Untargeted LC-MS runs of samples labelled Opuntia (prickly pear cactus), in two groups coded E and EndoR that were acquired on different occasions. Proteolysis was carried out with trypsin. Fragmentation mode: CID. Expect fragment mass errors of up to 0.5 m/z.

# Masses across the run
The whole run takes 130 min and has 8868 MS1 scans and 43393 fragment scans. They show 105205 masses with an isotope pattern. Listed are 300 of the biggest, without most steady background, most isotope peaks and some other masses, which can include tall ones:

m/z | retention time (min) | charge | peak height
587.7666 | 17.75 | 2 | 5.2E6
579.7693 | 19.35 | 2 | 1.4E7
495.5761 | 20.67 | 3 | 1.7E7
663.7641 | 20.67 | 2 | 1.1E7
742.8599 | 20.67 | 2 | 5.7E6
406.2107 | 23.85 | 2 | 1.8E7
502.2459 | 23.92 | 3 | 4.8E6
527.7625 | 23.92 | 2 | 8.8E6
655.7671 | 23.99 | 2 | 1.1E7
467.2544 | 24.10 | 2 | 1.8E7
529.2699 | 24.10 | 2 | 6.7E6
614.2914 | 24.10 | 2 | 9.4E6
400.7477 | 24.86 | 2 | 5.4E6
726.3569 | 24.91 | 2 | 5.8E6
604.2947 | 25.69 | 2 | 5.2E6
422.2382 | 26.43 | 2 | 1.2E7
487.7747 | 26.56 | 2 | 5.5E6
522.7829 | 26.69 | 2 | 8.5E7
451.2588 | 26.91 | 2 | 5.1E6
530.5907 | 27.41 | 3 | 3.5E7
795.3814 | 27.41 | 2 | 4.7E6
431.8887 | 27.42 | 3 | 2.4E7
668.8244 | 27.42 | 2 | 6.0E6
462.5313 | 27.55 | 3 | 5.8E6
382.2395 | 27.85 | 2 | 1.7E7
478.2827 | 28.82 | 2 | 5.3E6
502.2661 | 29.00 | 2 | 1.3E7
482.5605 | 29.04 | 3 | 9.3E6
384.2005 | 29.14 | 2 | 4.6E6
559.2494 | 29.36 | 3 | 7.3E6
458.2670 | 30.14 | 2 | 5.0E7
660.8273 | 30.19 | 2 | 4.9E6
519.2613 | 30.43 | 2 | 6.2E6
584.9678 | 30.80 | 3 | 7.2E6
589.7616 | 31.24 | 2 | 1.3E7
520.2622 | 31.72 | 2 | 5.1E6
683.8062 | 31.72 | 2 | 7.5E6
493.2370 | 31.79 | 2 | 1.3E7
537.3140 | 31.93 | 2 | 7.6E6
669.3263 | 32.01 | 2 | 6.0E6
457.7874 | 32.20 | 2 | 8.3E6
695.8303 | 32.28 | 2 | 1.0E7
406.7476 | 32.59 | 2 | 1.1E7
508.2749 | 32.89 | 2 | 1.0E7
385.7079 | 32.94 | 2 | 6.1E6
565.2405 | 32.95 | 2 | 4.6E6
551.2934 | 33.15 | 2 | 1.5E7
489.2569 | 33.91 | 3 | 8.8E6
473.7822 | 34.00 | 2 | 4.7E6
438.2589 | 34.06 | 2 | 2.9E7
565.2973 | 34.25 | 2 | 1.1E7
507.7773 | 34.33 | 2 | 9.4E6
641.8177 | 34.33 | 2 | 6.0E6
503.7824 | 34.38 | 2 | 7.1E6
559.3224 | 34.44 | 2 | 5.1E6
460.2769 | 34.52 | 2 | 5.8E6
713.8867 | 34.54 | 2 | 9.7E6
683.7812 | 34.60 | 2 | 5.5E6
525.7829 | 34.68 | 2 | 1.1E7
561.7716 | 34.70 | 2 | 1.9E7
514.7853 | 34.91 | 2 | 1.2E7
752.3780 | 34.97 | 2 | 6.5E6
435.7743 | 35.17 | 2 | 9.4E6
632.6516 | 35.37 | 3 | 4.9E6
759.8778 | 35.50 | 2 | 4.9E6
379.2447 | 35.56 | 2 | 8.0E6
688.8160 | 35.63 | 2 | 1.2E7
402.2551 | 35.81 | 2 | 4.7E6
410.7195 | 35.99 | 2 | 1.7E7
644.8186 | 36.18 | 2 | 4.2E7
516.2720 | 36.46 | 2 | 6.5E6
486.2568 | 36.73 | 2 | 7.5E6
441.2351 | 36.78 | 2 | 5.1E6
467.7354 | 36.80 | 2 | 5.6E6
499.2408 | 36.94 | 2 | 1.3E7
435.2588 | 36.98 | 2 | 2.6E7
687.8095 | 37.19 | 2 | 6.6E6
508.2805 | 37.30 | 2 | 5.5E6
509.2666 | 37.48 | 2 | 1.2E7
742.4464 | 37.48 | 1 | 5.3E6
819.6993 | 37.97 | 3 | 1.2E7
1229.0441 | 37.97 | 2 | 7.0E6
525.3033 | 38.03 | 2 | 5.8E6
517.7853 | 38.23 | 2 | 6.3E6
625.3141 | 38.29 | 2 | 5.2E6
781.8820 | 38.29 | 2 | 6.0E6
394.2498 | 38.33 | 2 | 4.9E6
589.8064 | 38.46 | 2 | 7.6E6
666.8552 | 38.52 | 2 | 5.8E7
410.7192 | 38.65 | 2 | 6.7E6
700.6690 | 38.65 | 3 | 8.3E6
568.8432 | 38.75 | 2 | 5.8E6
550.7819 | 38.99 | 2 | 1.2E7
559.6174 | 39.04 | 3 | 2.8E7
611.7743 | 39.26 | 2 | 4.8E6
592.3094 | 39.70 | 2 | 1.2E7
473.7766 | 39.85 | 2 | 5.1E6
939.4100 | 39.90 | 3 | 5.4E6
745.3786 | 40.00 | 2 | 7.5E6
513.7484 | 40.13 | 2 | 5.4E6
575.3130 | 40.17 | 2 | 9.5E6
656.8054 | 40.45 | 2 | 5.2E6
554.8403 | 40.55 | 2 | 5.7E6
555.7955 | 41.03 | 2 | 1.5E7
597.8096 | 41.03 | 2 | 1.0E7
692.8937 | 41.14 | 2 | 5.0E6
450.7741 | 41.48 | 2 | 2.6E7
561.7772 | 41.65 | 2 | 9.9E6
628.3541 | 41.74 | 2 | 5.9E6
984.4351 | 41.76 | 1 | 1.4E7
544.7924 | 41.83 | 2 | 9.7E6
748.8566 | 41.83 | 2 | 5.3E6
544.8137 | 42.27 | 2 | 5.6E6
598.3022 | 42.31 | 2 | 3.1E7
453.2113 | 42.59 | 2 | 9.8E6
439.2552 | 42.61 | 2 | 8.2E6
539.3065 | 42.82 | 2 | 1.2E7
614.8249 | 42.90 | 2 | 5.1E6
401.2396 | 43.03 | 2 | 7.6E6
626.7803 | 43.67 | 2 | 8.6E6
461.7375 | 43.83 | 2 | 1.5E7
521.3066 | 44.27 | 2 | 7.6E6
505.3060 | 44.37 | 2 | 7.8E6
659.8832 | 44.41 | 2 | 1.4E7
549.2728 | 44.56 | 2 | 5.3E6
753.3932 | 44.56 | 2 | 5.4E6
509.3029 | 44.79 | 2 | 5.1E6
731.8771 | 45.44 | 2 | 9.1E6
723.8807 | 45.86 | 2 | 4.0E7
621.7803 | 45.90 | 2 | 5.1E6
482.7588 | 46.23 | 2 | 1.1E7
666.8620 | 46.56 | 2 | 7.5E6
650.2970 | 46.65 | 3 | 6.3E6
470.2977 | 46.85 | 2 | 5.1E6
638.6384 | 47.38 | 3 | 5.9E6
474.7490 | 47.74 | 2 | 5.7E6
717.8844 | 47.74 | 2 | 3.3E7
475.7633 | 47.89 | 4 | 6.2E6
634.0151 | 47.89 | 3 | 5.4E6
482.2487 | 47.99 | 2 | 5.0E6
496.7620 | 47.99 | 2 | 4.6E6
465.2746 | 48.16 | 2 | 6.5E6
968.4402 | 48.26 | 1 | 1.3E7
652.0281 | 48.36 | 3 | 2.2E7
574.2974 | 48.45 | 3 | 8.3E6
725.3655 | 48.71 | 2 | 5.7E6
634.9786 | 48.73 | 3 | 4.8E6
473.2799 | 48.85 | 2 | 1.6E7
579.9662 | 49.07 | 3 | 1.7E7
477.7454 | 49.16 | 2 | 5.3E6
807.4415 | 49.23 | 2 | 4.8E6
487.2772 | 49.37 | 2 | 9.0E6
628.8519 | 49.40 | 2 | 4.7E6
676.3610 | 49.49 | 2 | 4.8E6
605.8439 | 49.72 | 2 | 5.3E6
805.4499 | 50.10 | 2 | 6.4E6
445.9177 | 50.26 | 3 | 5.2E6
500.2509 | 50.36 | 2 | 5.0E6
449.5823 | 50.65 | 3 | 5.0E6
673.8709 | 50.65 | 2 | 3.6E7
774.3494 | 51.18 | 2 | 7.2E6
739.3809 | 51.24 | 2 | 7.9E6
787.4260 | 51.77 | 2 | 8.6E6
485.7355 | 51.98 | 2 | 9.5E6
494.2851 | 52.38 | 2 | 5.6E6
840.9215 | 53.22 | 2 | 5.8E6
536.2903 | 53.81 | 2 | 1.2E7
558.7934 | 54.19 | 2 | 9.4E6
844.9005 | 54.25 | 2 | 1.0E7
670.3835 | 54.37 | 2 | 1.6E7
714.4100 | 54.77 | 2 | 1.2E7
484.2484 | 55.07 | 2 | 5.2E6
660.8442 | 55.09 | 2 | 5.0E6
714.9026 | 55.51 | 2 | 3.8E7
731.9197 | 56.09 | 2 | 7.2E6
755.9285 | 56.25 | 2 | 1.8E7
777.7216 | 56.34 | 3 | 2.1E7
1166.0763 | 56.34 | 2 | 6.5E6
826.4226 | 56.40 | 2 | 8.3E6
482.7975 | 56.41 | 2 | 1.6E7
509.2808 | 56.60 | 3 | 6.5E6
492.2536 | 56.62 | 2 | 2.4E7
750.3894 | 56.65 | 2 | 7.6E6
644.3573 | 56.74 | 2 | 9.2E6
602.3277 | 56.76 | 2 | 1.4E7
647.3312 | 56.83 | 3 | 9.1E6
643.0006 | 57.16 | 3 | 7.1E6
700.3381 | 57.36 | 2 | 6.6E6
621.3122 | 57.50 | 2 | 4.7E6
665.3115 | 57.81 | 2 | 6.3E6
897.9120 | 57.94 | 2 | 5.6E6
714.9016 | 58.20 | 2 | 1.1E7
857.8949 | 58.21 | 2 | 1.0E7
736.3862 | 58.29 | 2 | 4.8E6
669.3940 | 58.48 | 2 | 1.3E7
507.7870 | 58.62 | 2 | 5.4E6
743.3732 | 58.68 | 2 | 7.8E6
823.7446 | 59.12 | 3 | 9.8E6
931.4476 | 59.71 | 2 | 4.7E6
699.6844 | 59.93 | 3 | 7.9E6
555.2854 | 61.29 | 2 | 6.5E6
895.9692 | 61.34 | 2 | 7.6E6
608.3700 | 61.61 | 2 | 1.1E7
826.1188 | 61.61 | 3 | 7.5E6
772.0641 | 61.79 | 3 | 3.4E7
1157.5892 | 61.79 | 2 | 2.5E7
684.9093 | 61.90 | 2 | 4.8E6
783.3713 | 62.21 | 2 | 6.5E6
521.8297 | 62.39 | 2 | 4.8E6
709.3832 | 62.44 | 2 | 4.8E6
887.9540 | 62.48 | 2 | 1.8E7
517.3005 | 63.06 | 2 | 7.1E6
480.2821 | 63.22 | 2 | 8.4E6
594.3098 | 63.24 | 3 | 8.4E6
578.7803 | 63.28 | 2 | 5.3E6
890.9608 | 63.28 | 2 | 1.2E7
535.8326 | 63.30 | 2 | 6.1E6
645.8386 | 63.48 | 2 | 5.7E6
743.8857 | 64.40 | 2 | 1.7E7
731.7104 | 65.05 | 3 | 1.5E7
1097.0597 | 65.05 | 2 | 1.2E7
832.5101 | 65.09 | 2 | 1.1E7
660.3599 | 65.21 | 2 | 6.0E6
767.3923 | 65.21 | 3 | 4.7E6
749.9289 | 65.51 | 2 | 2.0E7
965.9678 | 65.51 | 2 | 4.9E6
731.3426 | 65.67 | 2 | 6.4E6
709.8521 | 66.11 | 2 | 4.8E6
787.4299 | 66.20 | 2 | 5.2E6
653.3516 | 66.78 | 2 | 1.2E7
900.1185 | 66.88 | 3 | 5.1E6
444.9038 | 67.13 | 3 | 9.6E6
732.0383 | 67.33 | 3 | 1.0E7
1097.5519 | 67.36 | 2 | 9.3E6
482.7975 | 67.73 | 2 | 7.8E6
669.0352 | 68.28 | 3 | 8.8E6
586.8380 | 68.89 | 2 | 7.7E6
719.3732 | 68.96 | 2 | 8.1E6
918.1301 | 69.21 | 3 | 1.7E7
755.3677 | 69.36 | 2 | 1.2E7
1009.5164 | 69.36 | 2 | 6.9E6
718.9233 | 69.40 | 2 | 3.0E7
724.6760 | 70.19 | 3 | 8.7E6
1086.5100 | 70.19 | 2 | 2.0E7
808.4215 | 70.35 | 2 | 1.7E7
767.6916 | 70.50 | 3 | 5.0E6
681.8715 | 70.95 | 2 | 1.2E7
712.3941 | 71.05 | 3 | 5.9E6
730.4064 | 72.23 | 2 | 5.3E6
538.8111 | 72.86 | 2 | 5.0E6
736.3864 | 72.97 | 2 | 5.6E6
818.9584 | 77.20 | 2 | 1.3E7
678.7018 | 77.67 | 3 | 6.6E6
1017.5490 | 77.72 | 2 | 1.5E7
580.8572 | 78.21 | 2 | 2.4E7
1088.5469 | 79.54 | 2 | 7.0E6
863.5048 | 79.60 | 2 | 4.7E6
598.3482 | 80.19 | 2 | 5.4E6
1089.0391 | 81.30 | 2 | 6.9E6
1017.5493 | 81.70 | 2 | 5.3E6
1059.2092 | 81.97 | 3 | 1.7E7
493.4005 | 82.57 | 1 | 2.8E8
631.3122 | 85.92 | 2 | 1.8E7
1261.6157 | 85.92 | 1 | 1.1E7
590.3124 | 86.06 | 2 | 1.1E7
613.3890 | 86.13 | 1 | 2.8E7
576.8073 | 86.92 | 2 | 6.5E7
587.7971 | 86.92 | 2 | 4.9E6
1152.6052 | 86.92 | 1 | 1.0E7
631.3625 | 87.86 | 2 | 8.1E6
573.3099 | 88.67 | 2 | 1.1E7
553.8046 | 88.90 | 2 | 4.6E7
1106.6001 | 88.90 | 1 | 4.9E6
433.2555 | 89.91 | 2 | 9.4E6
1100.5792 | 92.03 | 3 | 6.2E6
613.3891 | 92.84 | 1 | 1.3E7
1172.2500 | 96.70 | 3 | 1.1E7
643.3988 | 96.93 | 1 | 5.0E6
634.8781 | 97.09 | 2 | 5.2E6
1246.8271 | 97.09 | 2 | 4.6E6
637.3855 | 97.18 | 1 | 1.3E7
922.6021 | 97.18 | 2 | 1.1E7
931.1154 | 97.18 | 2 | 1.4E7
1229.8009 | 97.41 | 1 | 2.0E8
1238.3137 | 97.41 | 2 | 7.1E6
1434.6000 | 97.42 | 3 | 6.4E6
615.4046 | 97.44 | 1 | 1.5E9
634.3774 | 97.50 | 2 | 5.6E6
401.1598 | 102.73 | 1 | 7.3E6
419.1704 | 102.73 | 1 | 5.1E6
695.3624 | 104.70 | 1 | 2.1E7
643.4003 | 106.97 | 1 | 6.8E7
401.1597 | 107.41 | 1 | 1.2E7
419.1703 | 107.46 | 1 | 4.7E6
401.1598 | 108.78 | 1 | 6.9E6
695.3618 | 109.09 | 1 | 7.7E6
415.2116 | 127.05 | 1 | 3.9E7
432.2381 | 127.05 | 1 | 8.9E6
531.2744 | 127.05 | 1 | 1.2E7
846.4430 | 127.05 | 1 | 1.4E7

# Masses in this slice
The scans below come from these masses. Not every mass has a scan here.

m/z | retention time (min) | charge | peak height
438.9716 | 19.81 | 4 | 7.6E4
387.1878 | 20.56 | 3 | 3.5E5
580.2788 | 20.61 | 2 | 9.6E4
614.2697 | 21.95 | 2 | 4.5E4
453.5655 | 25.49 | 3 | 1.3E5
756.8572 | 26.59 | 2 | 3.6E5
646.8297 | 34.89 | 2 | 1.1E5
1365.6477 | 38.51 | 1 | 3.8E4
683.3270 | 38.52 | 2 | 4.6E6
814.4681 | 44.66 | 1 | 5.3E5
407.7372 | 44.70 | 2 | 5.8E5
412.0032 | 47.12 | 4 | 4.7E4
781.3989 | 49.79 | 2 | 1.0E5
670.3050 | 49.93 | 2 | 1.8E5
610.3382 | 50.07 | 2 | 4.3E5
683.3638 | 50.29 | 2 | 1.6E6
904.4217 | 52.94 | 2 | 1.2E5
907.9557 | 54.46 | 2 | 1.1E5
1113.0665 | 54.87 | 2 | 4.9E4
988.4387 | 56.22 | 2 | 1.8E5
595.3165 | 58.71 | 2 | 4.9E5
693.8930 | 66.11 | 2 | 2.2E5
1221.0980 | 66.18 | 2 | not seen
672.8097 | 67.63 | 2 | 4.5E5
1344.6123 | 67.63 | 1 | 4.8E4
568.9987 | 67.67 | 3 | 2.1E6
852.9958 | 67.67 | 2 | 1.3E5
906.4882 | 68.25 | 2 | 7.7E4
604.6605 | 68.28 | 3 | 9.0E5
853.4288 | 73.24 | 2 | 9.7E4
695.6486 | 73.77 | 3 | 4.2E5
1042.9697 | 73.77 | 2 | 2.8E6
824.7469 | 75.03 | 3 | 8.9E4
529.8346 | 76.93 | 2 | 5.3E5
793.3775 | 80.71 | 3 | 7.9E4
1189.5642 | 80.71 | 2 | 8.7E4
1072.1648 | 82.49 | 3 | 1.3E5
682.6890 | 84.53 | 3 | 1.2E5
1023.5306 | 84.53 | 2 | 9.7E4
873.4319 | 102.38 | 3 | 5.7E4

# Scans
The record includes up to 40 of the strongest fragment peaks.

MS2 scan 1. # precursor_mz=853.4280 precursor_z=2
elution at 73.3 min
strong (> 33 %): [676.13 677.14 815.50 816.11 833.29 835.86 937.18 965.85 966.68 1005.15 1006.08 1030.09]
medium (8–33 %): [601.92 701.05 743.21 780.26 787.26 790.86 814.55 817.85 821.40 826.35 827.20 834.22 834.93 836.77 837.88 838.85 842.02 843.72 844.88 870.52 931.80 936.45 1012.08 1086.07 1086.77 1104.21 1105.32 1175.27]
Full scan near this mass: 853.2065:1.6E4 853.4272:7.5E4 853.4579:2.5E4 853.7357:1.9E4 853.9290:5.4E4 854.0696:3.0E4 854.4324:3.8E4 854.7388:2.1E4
Best candidate: GC(cam)LSLAVDDVPIFDGK (good, 90%)
Fragment assignments: 816.11 = b8 | 676.13 = y6 | 677.14 = y6 M+1 | 1005.15 = y9 | 1030.09 = b10 | 1104.21 = y10 | 1175.27 = y11 | 1105.32 = y10 M+1 | 1012.08 = b10-H2O | 601.92 = b6 | 701.05 = b7

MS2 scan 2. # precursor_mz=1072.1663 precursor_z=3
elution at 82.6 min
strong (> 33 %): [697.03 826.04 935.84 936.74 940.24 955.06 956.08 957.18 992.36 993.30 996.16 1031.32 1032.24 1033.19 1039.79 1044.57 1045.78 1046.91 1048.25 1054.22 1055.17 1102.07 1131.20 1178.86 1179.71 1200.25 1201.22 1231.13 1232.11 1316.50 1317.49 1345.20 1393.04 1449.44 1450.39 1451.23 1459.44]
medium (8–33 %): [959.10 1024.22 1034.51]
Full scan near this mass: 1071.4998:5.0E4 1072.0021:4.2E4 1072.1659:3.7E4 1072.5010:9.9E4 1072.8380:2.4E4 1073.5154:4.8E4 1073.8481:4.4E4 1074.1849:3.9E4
Best candidate: MVAVQSNNVSAVNEALNEIYLEEEDYDR (tentative, 60%); or something unlisted (tentative, 40%)
Fragment assignments: 935.84 = b18++ | 1231.13 = y9 | 955.06 = y7 | 826.04 = y6 | 1232.11 = y9 M+1 | 1200.25 = b12 | 956.08 = y7 M+1 | 1201.22 = b12 M+1 | 992.36 = b19++ | 697.03 = y5

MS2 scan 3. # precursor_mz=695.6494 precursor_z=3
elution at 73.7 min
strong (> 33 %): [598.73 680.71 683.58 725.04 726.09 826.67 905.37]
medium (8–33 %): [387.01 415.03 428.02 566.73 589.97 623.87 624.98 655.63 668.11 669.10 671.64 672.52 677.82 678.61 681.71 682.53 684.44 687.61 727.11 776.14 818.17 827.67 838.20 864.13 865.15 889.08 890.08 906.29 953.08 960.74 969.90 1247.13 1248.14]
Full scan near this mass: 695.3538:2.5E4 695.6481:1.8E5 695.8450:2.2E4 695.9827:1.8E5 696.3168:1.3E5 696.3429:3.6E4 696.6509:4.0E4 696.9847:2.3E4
Best candidate: EFGVDDLLNEDLGNDYEK (good, 90%)
Fragment assignments: 725.04 = y6 | 680.71 = b12++ | 905.37 = b16++ | 726.09 = y6 M+1 | 826.67 = y14++ | 598.73 = y10++ | 671.64 = b12-H2O++ | 415.03 = b4-H2O | 1247.13 = b11 | 668.11 = y5 | 889.08 = b8 | 776.14 = b7 | 655.63 = y11++ | 953.08 = y8 | 566.73 = b10++ | 838.20 = y7 | 1248.14 = b11 M+1 | 960.74 = b17-H2O++

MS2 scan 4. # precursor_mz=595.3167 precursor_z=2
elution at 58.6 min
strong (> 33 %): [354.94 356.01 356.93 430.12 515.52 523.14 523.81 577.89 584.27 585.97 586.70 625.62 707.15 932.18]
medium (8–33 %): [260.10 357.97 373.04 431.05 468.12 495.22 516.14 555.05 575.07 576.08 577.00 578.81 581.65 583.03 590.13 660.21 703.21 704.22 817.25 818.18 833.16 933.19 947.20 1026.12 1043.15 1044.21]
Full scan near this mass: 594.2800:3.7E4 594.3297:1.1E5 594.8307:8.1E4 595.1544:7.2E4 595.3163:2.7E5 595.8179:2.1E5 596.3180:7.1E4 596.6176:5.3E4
Best candidate: GSLDNLC(cam)GLIK (fair, 70%); or GSLDNLC(cam)GLLK (speculative, 30%)
Fragment assignments, taking the likeliest candidate: 585.97 = precursor-H2O++ | 523.14 = y9++ | 354.94 = b4-H2O or y3-H2O | 430.12 = y4 | 932.18 = y8 | 590.13 = y5 | 373.04 = b4 or y3 | 260.10 = y2 | 817.25 = y7 or b8 | 583.03 = b6-NH3 | 703.21 = y6 | 933.19 = y8 M+1 | 1043.15 = b10 | 1044.21 = b10 M+1 | 431.05 = y4 M+1

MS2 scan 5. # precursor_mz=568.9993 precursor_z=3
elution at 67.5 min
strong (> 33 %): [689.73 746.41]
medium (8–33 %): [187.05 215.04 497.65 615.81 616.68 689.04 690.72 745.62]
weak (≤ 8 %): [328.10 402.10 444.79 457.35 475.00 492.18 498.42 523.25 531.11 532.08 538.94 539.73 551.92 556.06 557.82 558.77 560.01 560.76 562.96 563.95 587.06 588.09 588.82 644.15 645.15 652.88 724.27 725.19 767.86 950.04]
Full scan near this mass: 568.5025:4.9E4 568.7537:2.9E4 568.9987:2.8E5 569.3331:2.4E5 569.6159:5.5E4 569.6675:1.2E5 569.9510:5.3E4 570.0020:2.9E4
Best candidate: TLLFGERPVTVFGIR (firm, 99%)
Fragment assignments: 746.41 = y13++ | 689.73 = y12++ | 615.81 = y11++ | 497.65 = y13+++ | 215.04 = b2 | 187.05 = a2 | 492.18 = y4 | 557.82 = b10++ | 444.79 = y8++

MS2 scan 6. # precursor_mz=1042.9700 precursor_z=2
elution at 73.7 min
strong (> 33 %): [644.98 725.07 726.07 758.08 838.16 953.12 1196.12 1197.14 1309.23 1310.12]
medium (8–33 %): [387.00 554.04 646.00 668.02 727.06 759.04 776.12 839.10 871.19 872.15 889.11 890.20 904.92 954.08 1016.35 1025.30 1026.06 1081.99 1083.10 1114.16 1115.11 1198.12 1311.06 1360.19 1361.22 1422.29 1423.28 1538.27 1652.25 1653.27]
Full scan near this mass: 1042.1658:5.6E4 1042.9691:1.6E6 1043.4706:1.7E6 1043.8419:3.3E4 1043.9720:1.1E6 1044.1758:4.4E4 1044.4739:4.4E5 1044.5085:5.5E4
The same neutral mass as scan 3, in a different charge state and at about the same time. The peaks in common include scan 3's b7, b8, y5, y6, y7 and y8.
Best candidate: EFGVDDLLNEDLGNDYEK (firm, 99%)
Fragment assignments: 1196.12 = y10 | 725.07 = y6 | 1197.14 = y10 M+1 | 953.12 = y8 | 644.98 = b6-H2O | 758.08 = b7-H2O | 1309.23 = y11 | 838.16 = y7 | 726.07 = y6 M+1 | 871.19 = b8-H2O | 889.11 = b8 | 1114.16 = b10-H2O | 954.08 = y8 M+1 | 904.92 = y16++ | 646.00 = b6-H2O M+1 | 1115.11 = b10-H2O M+1 | 759.04 = b7-H2O M+1 | 668.02 = y5 | 1422.29 = y12 | 1423.28 = y12 M+1 | 872.15 = b8-H2O M+1 | 554.04 = y4 | 776.12 = b7 | 890.20 = b8 M+1

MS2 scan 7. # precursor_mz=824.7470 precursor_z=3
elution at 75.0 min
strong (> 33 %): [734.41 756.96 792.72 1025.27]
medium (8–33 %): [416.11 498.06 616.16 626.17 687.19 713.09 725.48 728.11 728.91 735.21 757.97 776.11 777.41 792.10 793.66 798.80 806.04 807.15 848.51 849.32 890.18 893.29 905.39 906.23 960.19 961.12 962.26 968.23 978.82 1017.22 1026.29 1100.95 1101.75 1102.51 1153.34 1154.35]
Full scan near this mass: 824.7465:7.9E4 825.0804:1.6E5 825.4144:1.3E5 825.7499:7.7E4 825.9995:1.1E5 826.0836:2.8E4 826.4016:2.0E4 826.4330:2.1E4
Best candidate: AAEPFFLLAGPNVIESEDHIM(ox)R (good, 90%)
Fragment assignments: 756.96 = y13++ | 734.41 = y19+++ | 792.72 = y14++ | 1100.95 = y19++ | 777.41 = y20+++ | 960.19 = b9 | 905.39 = y16++ | 961.12 = b9 M+1 | 728.11 = y12++ | 687.19 = y5 | 776.11 = b7 | 978.82 = y17++ | 1017.22 = b10 | 498.06 = b5-H2O | 893.29 = b17++

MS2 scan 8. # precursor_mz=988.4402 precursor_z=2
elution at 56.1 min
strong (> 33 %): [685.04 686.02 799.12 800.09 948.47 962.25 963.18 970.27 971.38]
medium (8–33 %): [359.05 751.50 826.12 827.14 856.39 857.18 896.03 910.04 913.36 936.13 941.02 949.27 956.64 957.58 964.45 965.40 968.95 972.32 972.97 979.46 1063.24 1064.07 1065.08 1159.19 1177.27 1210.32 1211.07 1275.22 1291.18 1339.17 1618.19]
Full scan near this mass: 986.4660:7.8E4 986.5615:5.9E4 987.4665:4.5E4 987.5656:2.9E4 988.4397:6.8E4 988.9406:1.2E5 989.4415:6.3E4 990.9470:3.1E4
Best candidate: YGLDTSEFTYNPNDPSR (good, 90%)
Fragment assignments: 685.04 = y6 | 799.12 = y7 | 962.25 = y8 | 800.09 = y7 M+1 | 1210.32 = y10 | 1063.24 = y9 | 359.05 = y3 | 979.46 = precursor-H2O++ | 1177.27 = b10 | 1159.19 = b10-H2O

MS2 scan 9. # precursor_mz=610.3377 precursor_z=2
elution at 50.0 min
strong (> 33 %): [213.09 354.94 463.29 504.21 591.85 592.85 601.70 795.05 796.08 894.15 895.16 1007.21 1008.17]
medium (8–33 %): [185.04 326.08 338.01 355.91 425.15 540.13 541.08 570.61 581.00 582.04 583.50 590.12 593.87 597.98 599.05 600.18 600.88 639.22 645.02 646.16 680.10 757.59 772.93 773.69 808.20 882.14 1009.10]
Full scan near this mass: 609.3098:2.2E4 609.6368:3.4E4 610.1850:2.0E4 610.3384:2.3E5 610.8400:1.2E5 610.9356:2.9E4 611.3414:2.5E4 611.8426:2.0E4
Best candidate: IVIVDVNEYR (firm, 99%)
Fragment assignments: 1007.21 = y8 | 504.21 = y8++ | 795.05 = y6 | 894.15 = y7 | 1008.17 = y8 M+1 | 213.09 = b2 | 895.16 = y7 M+1 | 796.08 = y6 M+1 | 326.08 = b3 | 581.00 = y4 | 425.15 = b4 | 338.01 = y2 | 185.04 = a2 | 639.22 = b6 | 680.10 = y5 | 540.13 = b5 | 882.14 = b8

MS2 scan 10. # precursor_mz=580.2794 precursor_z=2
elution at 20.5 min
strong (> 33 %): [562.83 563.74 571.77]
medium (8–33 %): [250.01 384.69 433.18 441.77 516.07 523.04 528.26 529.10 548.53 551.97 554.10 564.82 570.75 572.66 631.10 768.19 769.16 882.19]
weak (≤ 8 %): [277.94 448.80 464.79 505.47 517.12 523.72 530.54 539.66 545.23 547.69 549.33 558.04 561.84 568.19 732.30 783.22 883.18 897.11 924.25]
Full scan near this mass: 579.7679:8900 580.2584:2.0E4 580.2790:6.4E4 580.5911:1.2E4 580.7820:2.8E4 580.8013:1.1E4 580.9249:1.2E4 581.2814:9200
Best candidate: NYNHDEIVR (firm, 99%)
Fragment assignments: 768.19 = y6 | 441.77 = y7++ | 882.19 = y7 | 516.07 = y4 | 250.01 = a2 | 769.16 = y6 M+1 | 384.69 = y6++ | 523.04 = y8++ | 631.10 = y5 | 277.94 = b2 | 883.18 = y7 M+1

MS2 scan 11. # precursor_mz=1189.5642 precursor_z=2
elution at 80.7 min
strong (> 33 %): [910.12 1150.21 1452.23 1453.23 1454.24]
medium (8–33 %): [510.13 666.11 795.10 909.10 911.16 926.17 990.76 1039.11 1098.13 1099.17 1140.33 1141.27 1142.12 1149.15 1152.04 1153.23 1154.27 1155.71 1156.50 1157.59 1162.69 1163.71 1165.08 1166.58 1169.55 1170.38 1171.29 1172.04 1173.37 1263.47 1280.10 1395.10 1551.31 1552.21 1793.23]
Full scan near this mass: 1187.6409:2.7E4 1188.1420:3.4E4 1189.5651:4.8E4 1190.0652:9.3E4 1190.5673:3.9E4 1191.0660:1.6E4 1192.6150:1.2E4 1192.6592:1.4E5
Best candidate: LGIDWNQVGDQLEDEGVESFK (good, 90%)
Fragment assignments: 1452.23 = y13 | 1453.23 = y13 M+1 | 910.12 = y8 | 1039.11 = y9 | 926.17 = b8 | 1551.31 = y14 | 1098.13 = b10 | 666.11 = y6 | 795.10 = y7 | 1280.10 = y11 | 911.16 = y8 M+1 | 909.10 = b8-NH3 | 510.13 = y4 | 1099.17 = b10 M+1

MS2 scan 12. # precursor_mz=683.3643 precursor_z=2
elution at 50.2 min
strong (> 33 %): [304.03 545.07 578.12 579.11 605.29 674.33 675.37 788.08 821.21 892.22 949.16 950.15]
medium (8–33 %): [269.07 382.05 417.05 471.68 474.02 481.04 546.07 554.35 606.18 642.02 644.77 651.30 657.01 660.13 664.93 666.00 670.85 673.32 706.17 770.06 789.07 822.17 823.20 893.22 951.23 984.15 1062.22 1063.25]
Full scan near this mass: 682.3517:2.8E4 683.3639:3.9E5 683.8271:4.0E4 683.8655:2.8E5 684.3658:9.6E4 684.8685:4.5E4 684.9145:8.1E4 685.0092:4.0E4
Best candidate: GVM(ox)LGADQPVILH (firm, 99%)
Fragment assignments: 605.29 = y11++ | 578.12 = y5 | 949.16 = y9 | 821.21 = y7 | 674.33 = precursor-H2O++ | 788.08 = b8 | 545.07 = b6 | 304.03 = b3 | 579.11 = y5 M+1 | 892.22 = y8 | 660.13 = b7 | 822.17 = y7 M+1 | 984.15 = b10 | 1062.22 = y10 | 474.02 = b5 | 789.07 = b8 M+1 | 382.05 = y3 | 417.05 = b4 | 1063.25 = y10 M+1 | 481.04 = y4 | 269.07 = y2 | 642.02 = b7-H2O | 706.17 = y6 | 770.06 = b8-H2O | 546.07 = b6 M+1

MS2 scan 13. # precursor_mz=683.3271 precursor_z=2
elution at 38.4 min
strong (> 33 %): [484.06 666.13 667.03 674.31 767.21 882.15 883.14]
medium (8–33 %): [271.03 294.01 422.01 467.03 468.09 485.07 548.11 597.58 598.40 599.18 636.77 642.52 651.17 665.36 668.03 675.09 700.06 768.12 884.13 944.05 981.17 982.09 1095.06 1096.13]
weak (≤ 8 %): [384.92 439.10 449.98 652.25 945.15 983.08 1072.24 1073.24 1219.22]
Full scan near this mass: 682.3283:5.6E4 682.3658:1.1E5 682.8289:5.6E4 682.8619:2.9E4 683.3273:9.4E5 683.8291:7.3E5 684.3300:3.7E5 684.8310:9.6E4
Best candidate: GNVNVDTPFGAM(ox)K (firm, 99%)
Fragment assignments: 666.13 = y6 | 882.15 = y8 | 484.06 = b5 | 883.14 = y8 M+1 | 674.31 = precursor-H2O++ | 767.21 = y7 | 667.03 = y6 M+1 | 467.03 = b5-NH3 | 422.01 = y4 | 597.58 = y11++ | 700.06 = b7 | 768.12 = y7 M+1 | 981.17 = y9 | 485.07 = b5 M+1 | 548.11 = y10++ | 294.01 = y2 | 944.05 = b9 | 271.03 = b3 | 384.92 = b4 | 945.15 = b9 M+1 | 1219.22 = b12 | 1072.24 = b11

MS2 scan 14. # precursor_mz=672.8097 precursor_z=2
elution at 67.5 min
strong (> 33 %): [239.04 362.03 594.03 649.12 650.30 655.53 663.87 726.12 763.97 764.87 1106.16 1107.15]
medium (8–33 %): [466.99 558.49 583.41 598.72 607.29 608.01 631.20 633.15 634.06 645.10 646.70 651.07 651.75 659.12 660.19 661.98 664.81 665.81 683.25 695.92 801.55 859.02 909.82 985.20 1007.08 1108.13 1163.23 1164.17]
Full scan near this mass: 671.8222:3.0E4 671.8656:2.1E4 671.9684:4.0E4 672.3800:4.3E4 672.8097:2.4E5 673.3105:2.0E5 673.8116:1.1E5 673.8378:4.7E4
Best candidate: LVSWYDNEVGY (firm, 99%)
Fragment assignments: 763.97 = b6 | 1106.16 = b9 | 663.87 = precursor-H2O++ | 1107.15 = b9 M+1 | 239.04 = y2 | 649.12 = b5 | 764.87 = b6 M+1 | 1163.23 = b10 | 859.02 = y7 | 695.92 = y6 | 1007.08 = b8 | 631.20 = b5-H2O | 466.99 = y4

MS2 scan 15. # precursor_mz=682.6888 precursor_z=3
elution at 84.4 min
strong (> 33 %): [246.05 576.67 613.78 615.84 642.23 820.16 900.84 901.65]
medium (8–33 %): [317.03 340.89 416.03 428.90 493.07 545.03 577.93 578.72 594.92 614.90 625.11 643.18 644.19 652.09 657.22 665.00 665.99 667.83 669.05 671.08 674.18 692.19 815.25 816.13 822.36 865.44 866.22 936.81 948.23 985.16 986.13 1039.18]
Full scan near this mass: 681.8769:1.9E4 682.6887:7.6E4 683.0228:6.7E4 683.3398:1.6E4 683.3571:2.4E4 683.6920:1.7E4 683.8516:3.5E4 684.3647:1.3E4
Best candidate: NTIEDEAVILGAGAFEVAAR (good, 90%)
Fragment assignments: 900.84 = b18++ | 613.78 = b12++ | 642.23 = b13++ | 820.16 = y8 | 246.05 = y2 | 865.44 = b17++ | 692.19 = y6 | 578.72 = b11++ or y12-H2O++ | 948.23 = y10 | 545.03 = y5 | 674.18 = y6-H2O or a6 | 416.03 = y4 | 985.16 = b9 | 936.81 = b19++ | 317.03 = y3

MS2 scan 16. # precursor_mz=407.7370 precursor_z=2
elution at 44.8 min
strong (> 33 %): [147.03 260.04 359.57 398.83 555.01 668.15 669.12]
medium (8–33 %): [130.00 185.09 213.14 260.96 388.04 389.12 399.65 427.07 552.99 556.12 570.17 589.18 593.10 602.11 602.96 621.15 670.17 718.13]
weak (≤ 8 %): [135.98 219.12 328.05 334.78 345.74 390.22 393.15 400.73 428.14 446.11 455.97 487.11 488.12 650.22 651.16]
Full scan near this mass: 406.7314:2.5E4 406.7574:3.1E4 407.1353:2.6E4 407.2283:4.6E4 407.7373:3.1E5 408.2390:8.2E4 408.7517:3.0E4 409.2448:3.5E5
Best candidate: VIDVQIQ (good, 85%); or something unlisted (speculative, 15%)
Fragment assignments: 668.15 = b6 | 555.01 = b5 | 260.04 = y2 | 398.83 = precursor-H2O++ | 147.03 = y1 | 669.12 = b6 M+1 | 602.11 = y5 | 427.07 = b4 | 388.04 = y3 | 556.12 = b5 M+1 | 213.14 = b2 | 185.09 = a2 | 130.00 = y1-NH3 | 602.96 = y5 M+1 | 328.05 = b3 | 651.16 = b6-NH3 | 650.22 = b6-H2O | 487.11 = y4 | 428.14 = b4 M+1

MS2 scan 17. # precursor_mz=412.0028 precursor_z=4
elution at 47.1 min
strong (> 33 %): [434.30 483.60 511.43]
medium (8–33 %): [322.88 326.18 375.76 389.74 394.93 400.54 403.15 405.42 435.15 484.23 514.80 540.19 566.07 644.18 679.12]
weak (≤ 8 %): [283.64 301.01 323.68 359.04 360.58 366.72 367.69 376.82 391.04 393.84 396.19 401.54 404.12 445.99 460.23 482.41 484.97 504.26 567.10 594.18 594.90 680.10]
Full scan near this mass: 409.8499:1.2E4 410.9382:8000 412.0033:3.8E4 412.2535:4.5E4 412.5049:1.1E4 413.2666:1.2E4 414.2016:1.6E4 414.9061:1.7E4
Best candidate: LSHLDIVGRPVVALR (firm, 99%)
Fragment assignments: 434.30 = y8++ | 511.43 = y14+++ | 483.60 = y9++ | 322.88 = y9+++ | 679.12 = b6 | 389.74 = b7++ | 566.07 = b5 | 405.42 = y7++ | 644.18 = b12++ | 540.19 = y10++ or y5-NH3 | 359.04 = y3 | 594.18 = b11++ | 680.10 = b6 M+1 | 567.10 = b5 M+1

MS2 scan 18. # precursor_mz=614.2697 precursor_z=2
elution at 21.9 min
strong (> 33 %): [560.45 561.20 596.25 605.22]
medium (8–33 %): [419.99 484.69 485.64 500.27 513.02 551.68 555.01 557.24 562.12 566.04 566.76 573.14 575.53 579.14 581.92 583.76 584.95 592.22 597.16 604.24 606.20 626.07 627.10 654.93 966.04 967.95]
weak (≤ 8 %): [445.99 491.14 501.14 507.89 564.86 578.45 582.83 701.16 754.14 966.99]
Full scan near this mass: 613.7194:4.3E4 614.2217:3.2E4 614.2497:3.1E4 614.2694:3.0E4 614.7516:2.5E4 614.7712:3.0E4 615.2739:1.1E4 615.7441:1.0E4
Best candidate: EETGGGAAGGFM(ox)K (good, 90%)
Fragment assignments: 605.22 = precursor-H2O++ | 626.07 = y6

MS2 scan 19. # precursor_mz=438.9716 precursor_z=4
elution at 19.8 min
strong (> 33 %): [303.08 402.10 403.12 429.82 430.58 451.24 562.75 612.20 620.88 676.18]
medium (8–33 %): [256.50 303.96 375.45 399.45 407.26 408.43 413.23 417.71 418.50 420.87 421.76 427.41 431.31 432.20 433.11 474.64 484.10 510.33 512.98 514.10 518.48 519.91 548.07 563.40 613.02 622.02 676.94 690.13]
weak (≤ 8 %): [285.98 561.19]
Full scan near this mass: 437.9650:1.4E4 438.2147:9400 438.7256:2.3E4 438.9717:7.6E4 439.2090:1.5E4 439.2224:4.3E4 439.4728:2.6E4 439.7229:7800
Best candidate: AQNKEDSHVDVQVQR (firm, 99%)
Fragment assignments: 451.24 = b12+++ | 612.20 = b11++ | 402.10 = y3 | 676.18 = b12++ | 562.75 = b10++ | 303.08 = y2 | 561.19 = y14+++

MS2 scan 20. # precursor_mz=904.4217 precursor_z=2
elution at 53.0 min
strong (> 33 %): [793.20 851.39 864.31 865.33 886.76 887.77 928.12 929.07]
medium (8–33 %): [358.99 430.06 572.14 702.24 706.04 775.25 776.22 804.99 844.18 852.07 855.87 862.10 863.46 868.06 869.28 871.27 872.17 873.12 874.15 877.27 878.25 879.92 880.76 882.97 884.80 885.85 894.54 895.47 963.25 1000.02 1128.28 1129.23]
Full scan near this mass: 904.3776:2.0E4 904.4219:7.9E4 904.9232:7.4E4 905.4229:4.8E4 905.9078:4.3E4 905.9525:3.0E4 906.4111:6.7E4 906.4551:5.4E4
Best candidate: DGSGDFTTVGEAVAAAPDK (good, 90%)
Fragment assignments: 895.47 = precursor-H2O++ | 358.99 = y3 | 572.14 = y6 | 430.06 = y4 | 871.27 = y9

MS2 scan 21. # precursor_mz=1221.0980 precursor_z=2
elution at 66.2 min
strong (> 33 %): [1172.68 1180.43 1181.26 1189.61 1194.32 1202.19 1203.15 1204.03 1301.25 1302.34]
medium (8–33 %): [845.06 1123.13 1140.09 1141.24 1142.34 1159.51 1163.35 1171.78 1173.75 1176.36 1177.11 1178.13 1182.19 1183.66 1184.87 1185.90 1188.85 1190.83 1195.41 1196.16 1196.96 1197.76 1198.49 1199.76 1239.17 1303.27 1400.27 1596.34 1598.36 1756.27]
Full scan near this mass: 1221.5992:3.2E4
Best candidate: NIDDQVC(cam)PVVVPDDIIASQSEK (tentative, 60%); or something unlisted (tentative, 40%)
Fragment assignments: 1202.19 = y11 | 1203.15 = y11 M+1 | 1301.25 = y12 | 1302.34 = y12 M+1 | 1140.09 = b10 | 1239.17 = b11 | 1141.24 = b10 M+1 | 1123.13 = b10-NH3 | 845.06 = b7 | 1400.27 = y13

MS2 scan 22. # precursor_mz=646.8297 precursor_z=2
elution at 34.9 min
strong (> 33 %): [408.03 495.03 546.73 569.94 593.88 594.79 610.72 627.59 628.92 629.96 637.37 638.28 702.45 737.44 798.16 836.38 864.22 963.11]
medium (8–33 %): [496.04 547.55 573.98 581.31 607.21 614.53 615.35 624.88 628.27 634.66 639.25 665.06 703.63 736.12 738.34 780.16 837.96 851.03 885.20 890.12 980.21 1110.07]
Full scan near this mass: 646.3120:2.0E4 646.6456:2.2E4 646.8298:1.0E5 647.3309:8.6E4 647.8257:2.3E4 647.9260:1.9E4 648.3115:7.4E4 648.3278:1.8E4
Best candidate: SILQDAAVSNM(ox)K (firm, 99%)
Fragment assignments: 495.03 = y4 | 546.73 = y10++ | 637.37 = precursor-H2O++ | 593.88 = y5 | 408.03 = y3 | 798.16 = b8 | 594.79 = y5 M+1 | 496.04 = y4 M+1 | 665.06 = y6 | 628.27 = b6 | 885.20 = b9 | 851.03 = y8 | 736.12 = y7 | 780.16 = b8-H2O

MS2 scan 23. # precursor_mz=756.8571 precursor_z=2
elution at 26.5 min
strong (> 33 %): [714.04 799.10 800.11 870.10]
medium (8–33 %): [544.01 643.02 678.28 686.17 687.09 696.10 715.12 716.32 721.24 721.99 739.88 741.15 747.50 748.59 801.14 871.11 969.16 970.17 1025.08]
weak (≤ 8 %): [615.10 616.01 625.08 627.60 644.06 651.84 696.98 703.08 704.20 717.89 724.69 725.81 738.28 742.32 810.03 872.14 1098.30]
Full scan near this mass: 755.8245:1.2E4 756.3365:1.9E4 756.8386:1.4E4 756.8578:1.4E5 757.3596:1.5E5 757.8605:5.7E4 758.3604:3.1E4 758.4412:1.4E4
Best candidate: unknown

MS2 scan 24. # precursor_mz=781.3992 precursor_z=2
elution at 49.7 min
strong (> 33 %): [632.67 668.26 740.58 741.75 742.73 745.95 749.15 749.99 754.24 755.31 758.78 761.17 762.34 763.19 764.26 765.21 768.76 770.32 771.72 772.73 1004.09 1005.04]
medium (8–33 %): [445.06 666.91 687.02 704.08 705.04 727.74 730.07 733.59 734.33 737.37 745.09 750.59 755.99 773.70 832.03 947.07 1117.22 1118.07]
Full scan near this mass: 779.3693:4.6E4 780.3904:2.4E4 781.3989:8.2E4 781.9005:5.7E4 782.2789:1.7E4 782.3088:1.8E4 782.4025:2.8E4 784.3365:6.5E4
Best candidate: ILAM(ox)IGDGATDLEAR (tentative, 55%); or TLVMIGDGATDLEAR (tentative, 45%)
Fragment assignments, taking the likeliest candidate: 772.73 = precursor-H2O++ | 668.26 = y13++ | 704.08 = y6 | 445.06 = b4

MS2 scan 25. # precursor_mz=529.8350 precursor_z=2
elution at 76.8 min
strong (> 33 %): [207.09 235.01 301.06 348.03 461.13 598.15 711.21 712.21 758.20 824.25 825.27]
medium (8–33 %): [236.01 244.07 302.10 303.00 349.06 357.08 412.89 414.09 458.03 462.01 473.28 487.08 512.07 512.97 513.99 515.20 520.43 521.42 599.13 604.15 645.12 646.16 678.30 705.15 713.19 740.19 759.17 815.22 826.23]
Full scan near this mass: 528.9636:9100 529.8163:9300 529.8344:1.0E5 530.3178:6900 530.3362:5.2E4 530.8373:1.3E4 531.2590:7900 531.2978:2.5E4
Best candidate: SFLLALLGPK (firm, 99%)
Fragment assignments: 301.06 = y3 | 824.25 = y8 | 598.15 = y6 | 711.21 = y7 | 758.20 = b7 | 235.01 = b2 | 348.03 = b3 | 207.09 = a2 | 825.27 = y8 M+1 | 461.13 = b4 | 712.21 = y7 M+1 | 599.13 = y6 M+1 | 414.09 = y4 | 759.17 = b7 M+1 | 412.89 = y8++ | 645.12 = b6 | 244.07 = y2 | 462.01 = b4 M+1 | 815.22 = b8 | 740.19 = b7-H2O | 646.16 = b6 M+1

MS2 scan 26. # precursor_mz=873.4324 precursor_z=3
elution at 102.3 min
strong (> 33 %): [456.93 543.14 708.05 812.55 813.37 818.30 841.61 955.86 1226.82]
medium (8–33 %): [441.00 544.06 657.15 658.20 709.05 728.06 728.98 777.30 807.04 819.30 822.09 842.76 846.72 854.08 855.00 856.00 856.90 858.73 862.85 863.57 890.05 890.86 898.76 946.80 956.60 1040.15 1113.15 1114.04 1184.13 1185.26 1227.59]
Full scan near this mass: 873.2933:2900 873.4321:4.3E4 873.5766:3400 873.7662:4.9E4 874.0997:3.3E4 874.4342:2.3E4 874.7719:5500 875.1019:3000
Best candidate: no peptide assigned

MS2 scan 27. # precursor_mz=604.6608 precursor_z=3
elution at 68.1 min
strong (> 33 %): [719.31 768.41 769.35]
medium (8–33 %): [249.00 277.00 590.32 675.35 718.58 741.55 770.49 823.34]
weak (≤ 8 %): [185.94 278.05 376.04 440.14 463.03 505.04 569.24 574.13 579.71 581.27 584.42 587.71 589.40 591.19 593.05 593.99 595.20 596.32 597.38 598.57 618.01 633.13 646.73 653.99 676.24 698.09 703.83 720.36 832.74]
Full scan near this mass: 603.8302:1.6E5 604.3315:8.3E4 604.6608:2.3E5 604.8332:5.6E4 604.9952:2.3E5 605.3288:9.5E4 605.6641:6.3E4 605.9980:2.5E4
Best candidate: FEVSGIPHLTILDASGR (firm, 98%)
Fragment assignments: 768.41 = y15++ | 719.31 = y14++ | 277.00 = b2 | 590.32 = y11++ | 675.35 = y13++ | 249.00 = a2 | 505.04 = y5 | 376.04 = b3 | 633.13 = b6 | 832.74 = y16++ | 646.73 = y12++ | 463.03 = b4

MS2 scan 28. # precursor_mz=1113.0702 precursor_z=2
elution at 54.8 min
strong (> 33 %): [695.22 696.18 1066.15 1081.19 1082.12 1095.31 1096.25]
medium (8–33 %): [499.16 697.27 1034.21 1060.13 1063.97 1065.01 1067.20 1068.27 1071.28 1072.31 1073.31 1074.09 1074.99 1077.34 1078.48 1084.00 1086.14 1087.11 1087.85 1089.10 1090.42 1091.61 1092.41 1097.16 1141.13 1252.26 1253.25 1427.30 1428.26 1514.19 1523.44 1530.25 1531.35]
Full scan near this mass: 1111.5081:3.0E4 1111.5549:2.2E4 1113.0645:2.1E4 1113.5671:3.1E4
Best candidate: unassigned

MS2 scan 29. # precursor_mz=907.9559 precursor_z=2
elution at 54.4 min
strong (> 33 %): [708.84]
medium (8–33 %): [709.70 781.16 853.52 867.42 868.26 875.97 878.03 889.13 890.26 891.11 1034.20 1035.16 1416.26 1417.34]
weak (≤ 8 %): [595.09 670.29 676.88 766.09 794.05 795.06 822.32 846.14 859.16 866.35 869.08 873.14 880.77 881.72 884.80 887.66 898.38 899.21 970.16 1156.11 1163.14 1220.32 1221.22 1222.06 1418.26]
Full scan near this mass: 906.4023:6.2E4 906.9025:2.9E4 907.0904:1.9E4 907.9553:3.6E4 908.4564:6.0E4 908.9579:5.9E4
Best candidate: GDLLPVGEPALM(ox)M(ox)SPQK (good, 90%)
Fragment assignments: 708.84 = y13++ | 1034.20 = y9 | 1417.34 = y13 M+1 | 1416.26 = y13 | 1035.16 = y9 M+1 | 781.16 = b8 | 878.03 = b9 | 1220.32 = y11 | 1221.22 = y11 M+1 | 595.09 = b6 | 866.35 = y7

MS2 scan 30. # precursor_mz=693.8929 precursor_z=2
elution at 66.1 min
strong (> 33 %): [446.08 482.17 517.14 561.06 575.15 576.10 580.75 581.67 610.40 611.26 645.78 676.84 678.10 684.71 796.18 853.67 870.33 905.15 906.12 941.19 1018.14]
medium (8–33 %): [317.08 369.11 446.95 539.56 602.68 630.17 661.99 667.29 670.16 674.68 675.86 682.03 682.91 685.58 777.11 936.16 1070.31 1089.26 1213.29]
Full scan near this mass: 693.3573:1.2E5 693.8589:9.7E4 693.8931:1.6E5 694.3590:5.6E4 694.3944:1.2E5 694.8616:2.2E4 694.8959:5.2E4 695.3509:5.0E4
Best candidate: LLAGLAAFAESPAR (speculative, 30%); or something unlisted (fair, 70%)
Fragment assignments: 610.40 = b7 | 580.75 = y12++ | 684.71 = precursor-H2O++ | 517.14 = y10++ | 777.11 = y7 | 539.56 = b6 | 630.17 = y6

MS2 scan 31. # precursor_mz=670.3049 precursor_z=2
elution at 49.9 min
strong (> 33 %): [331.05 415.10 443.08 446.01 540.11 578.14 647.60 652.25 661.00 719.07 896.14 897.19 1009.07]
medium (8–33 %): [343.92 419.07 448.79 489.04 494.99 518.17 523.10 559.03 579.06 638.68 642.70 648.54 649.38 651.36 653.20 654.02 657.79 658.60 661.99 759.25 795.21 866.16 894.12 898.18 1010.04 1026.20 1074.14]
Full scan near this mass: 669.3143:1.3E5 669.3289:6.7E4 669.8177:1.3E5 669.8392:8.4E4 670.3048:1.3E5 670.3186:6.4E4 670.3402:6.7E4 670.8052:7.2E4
Best candidate: ALEC(cam)FC(cam)LDPSK (firm, 99%)
Fragment assignments: 661.00 = precursor-H2O++ | 446.01 = y4 | 578.14 = y9++ | 331.05 = y3 | 1009.07 = b8 | 719.07 = y6 | 1010.04 = b8 M+1 | 1026.20 = y8 | 894.12 = b7 | 559.03 = y5 | 866.16 = y7

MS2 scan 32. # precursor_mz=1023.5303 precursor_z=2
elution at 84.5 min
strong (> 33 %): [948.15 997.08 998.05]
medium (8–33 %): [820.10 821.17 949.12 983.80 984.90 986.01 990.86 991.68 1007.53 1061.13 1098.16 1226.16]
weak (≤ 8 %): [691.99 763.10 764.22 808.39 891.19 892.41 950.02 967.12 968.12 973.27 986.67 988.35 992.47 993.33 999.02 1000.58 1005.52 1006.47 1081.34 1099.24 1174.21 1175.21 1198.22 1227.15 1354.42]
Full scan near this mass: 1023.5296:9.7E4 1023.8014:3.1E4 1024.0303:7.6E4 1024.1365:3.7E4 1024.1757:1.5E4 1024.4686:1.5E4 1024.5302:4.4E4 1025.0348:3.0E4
The same neutral mass as scan 15, at another charge and at about the same time. Recurring here: that scan's y6, y8 and y10.
Best candidate: NTIEDEAVILGAGAFEVAAR (good, 90%)
Fragment assignments: 948.15 = y10 | 949.12 = y10 M+1 | 820.10 = y8 | 1061.13 = y11 | 1098.16 = b10 | 821.17 = y8 M+1 | 1226.16 = b12 | 1227.15 = b12 M+1 | 1081.34 = b10-NH3 | 891.19 = y9 | 1099.24 = b10 M+1 | 691.99 = y6 | 763.10 = y7 | 967.12 = b9-H2O | 1354.42 = b14 | 1174.21 = y12

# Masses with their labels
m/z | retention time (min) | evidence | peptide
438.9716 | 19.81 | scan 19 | AQNKEDSHVDVQVQR
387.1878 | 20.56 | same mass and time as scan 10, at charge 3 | NYNHDEIVR
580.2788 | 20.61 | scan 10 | NYNHDEIVR
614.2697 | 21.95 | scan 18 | EETGGGAAGGFM(ox)K
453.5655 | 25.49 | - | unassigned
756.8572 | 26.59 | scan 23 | unassigned
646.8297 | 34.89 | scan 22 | SILQDAAVSNM(ox)K
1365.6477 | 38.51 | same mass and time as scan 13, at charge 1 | GNVNVDTPFGAM(ox)K
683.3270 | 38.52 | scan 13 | GNVNVDTPFGAM(ox)K
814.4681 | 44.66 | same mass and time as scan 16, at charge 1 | VIDVQIQ
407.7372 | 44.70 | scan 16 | VIDVQIQ
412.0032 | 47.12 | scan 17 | LSHLDIVGRPVVALR
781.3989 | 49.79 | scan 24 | ILAM(ox)IGDGATDLEAR (uncertain)
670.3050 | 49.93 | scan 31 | ALEC(cam)FC(cam)LDPSK
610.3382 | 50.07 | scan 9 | IVIVDVNEYR
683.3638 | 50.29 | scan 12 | GVM(ox)LGADQPVILH
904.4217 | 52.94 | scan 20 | DGSGDFTTVGEAVAAAPDK
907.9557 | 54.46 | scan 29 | GDLLPVGEPALM(ox)M(ox)SPQK
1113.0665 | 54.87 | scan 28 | unassigned
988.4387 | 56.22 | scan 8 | YGLDTSEFTYNPNDPSR
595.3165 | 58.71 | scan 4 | GSLDNLC(cam)GLIK (I or L uncertain)
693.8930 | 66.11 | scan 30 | LLAGLAAFAESPAR (only a guess)
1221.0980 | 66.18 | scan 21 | NIDDQVC(cam)PVVVPDDIIASQSEK (uncertain)
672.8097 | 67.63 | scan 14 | LVSWYDNEVGY
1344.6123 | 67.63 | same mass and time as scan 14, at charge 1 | LVSWYDNEVGY
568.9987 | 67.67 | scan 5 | TLLFGERPVTVFGIR
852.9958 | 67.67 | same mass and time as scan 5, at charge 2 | TLLFGERPVTVFGIR
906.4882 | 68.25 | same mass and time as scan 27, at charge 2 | FEVSGIPHLTILDASGR
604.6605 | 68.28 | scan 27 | FEVSGIPHLTILDASGR
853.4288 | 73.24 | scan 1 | GC(cam)LSLAVDDVPIFDGK
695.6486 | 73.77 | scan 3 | EFGVDDLLNEDLGNDYEK
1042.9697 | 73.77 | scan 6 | EFGVDDLLNEDLGNDYEK
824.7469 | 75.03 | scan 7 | AAEPFFLLAGPNVIESEDHIM(ox)R
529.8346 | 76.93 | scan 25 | SFLLALLGPK
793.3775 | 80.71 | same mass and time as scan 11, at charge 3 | LGIDWNQVGDQLEDEGVESFK
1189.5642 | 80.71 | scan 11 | LGIDWNQVGDQLEDEGVESFK
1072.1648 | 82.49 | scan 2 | MVAVQSNNVSAVNEALNEIYLEEEDYDR (uncertain)
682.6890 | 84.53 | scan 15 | NTIEDEAVILGAGAFEVAAR
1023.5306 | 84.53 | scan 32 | NTIEDEAVILGAGAFEVAAR
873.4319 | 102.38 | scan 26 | unassigned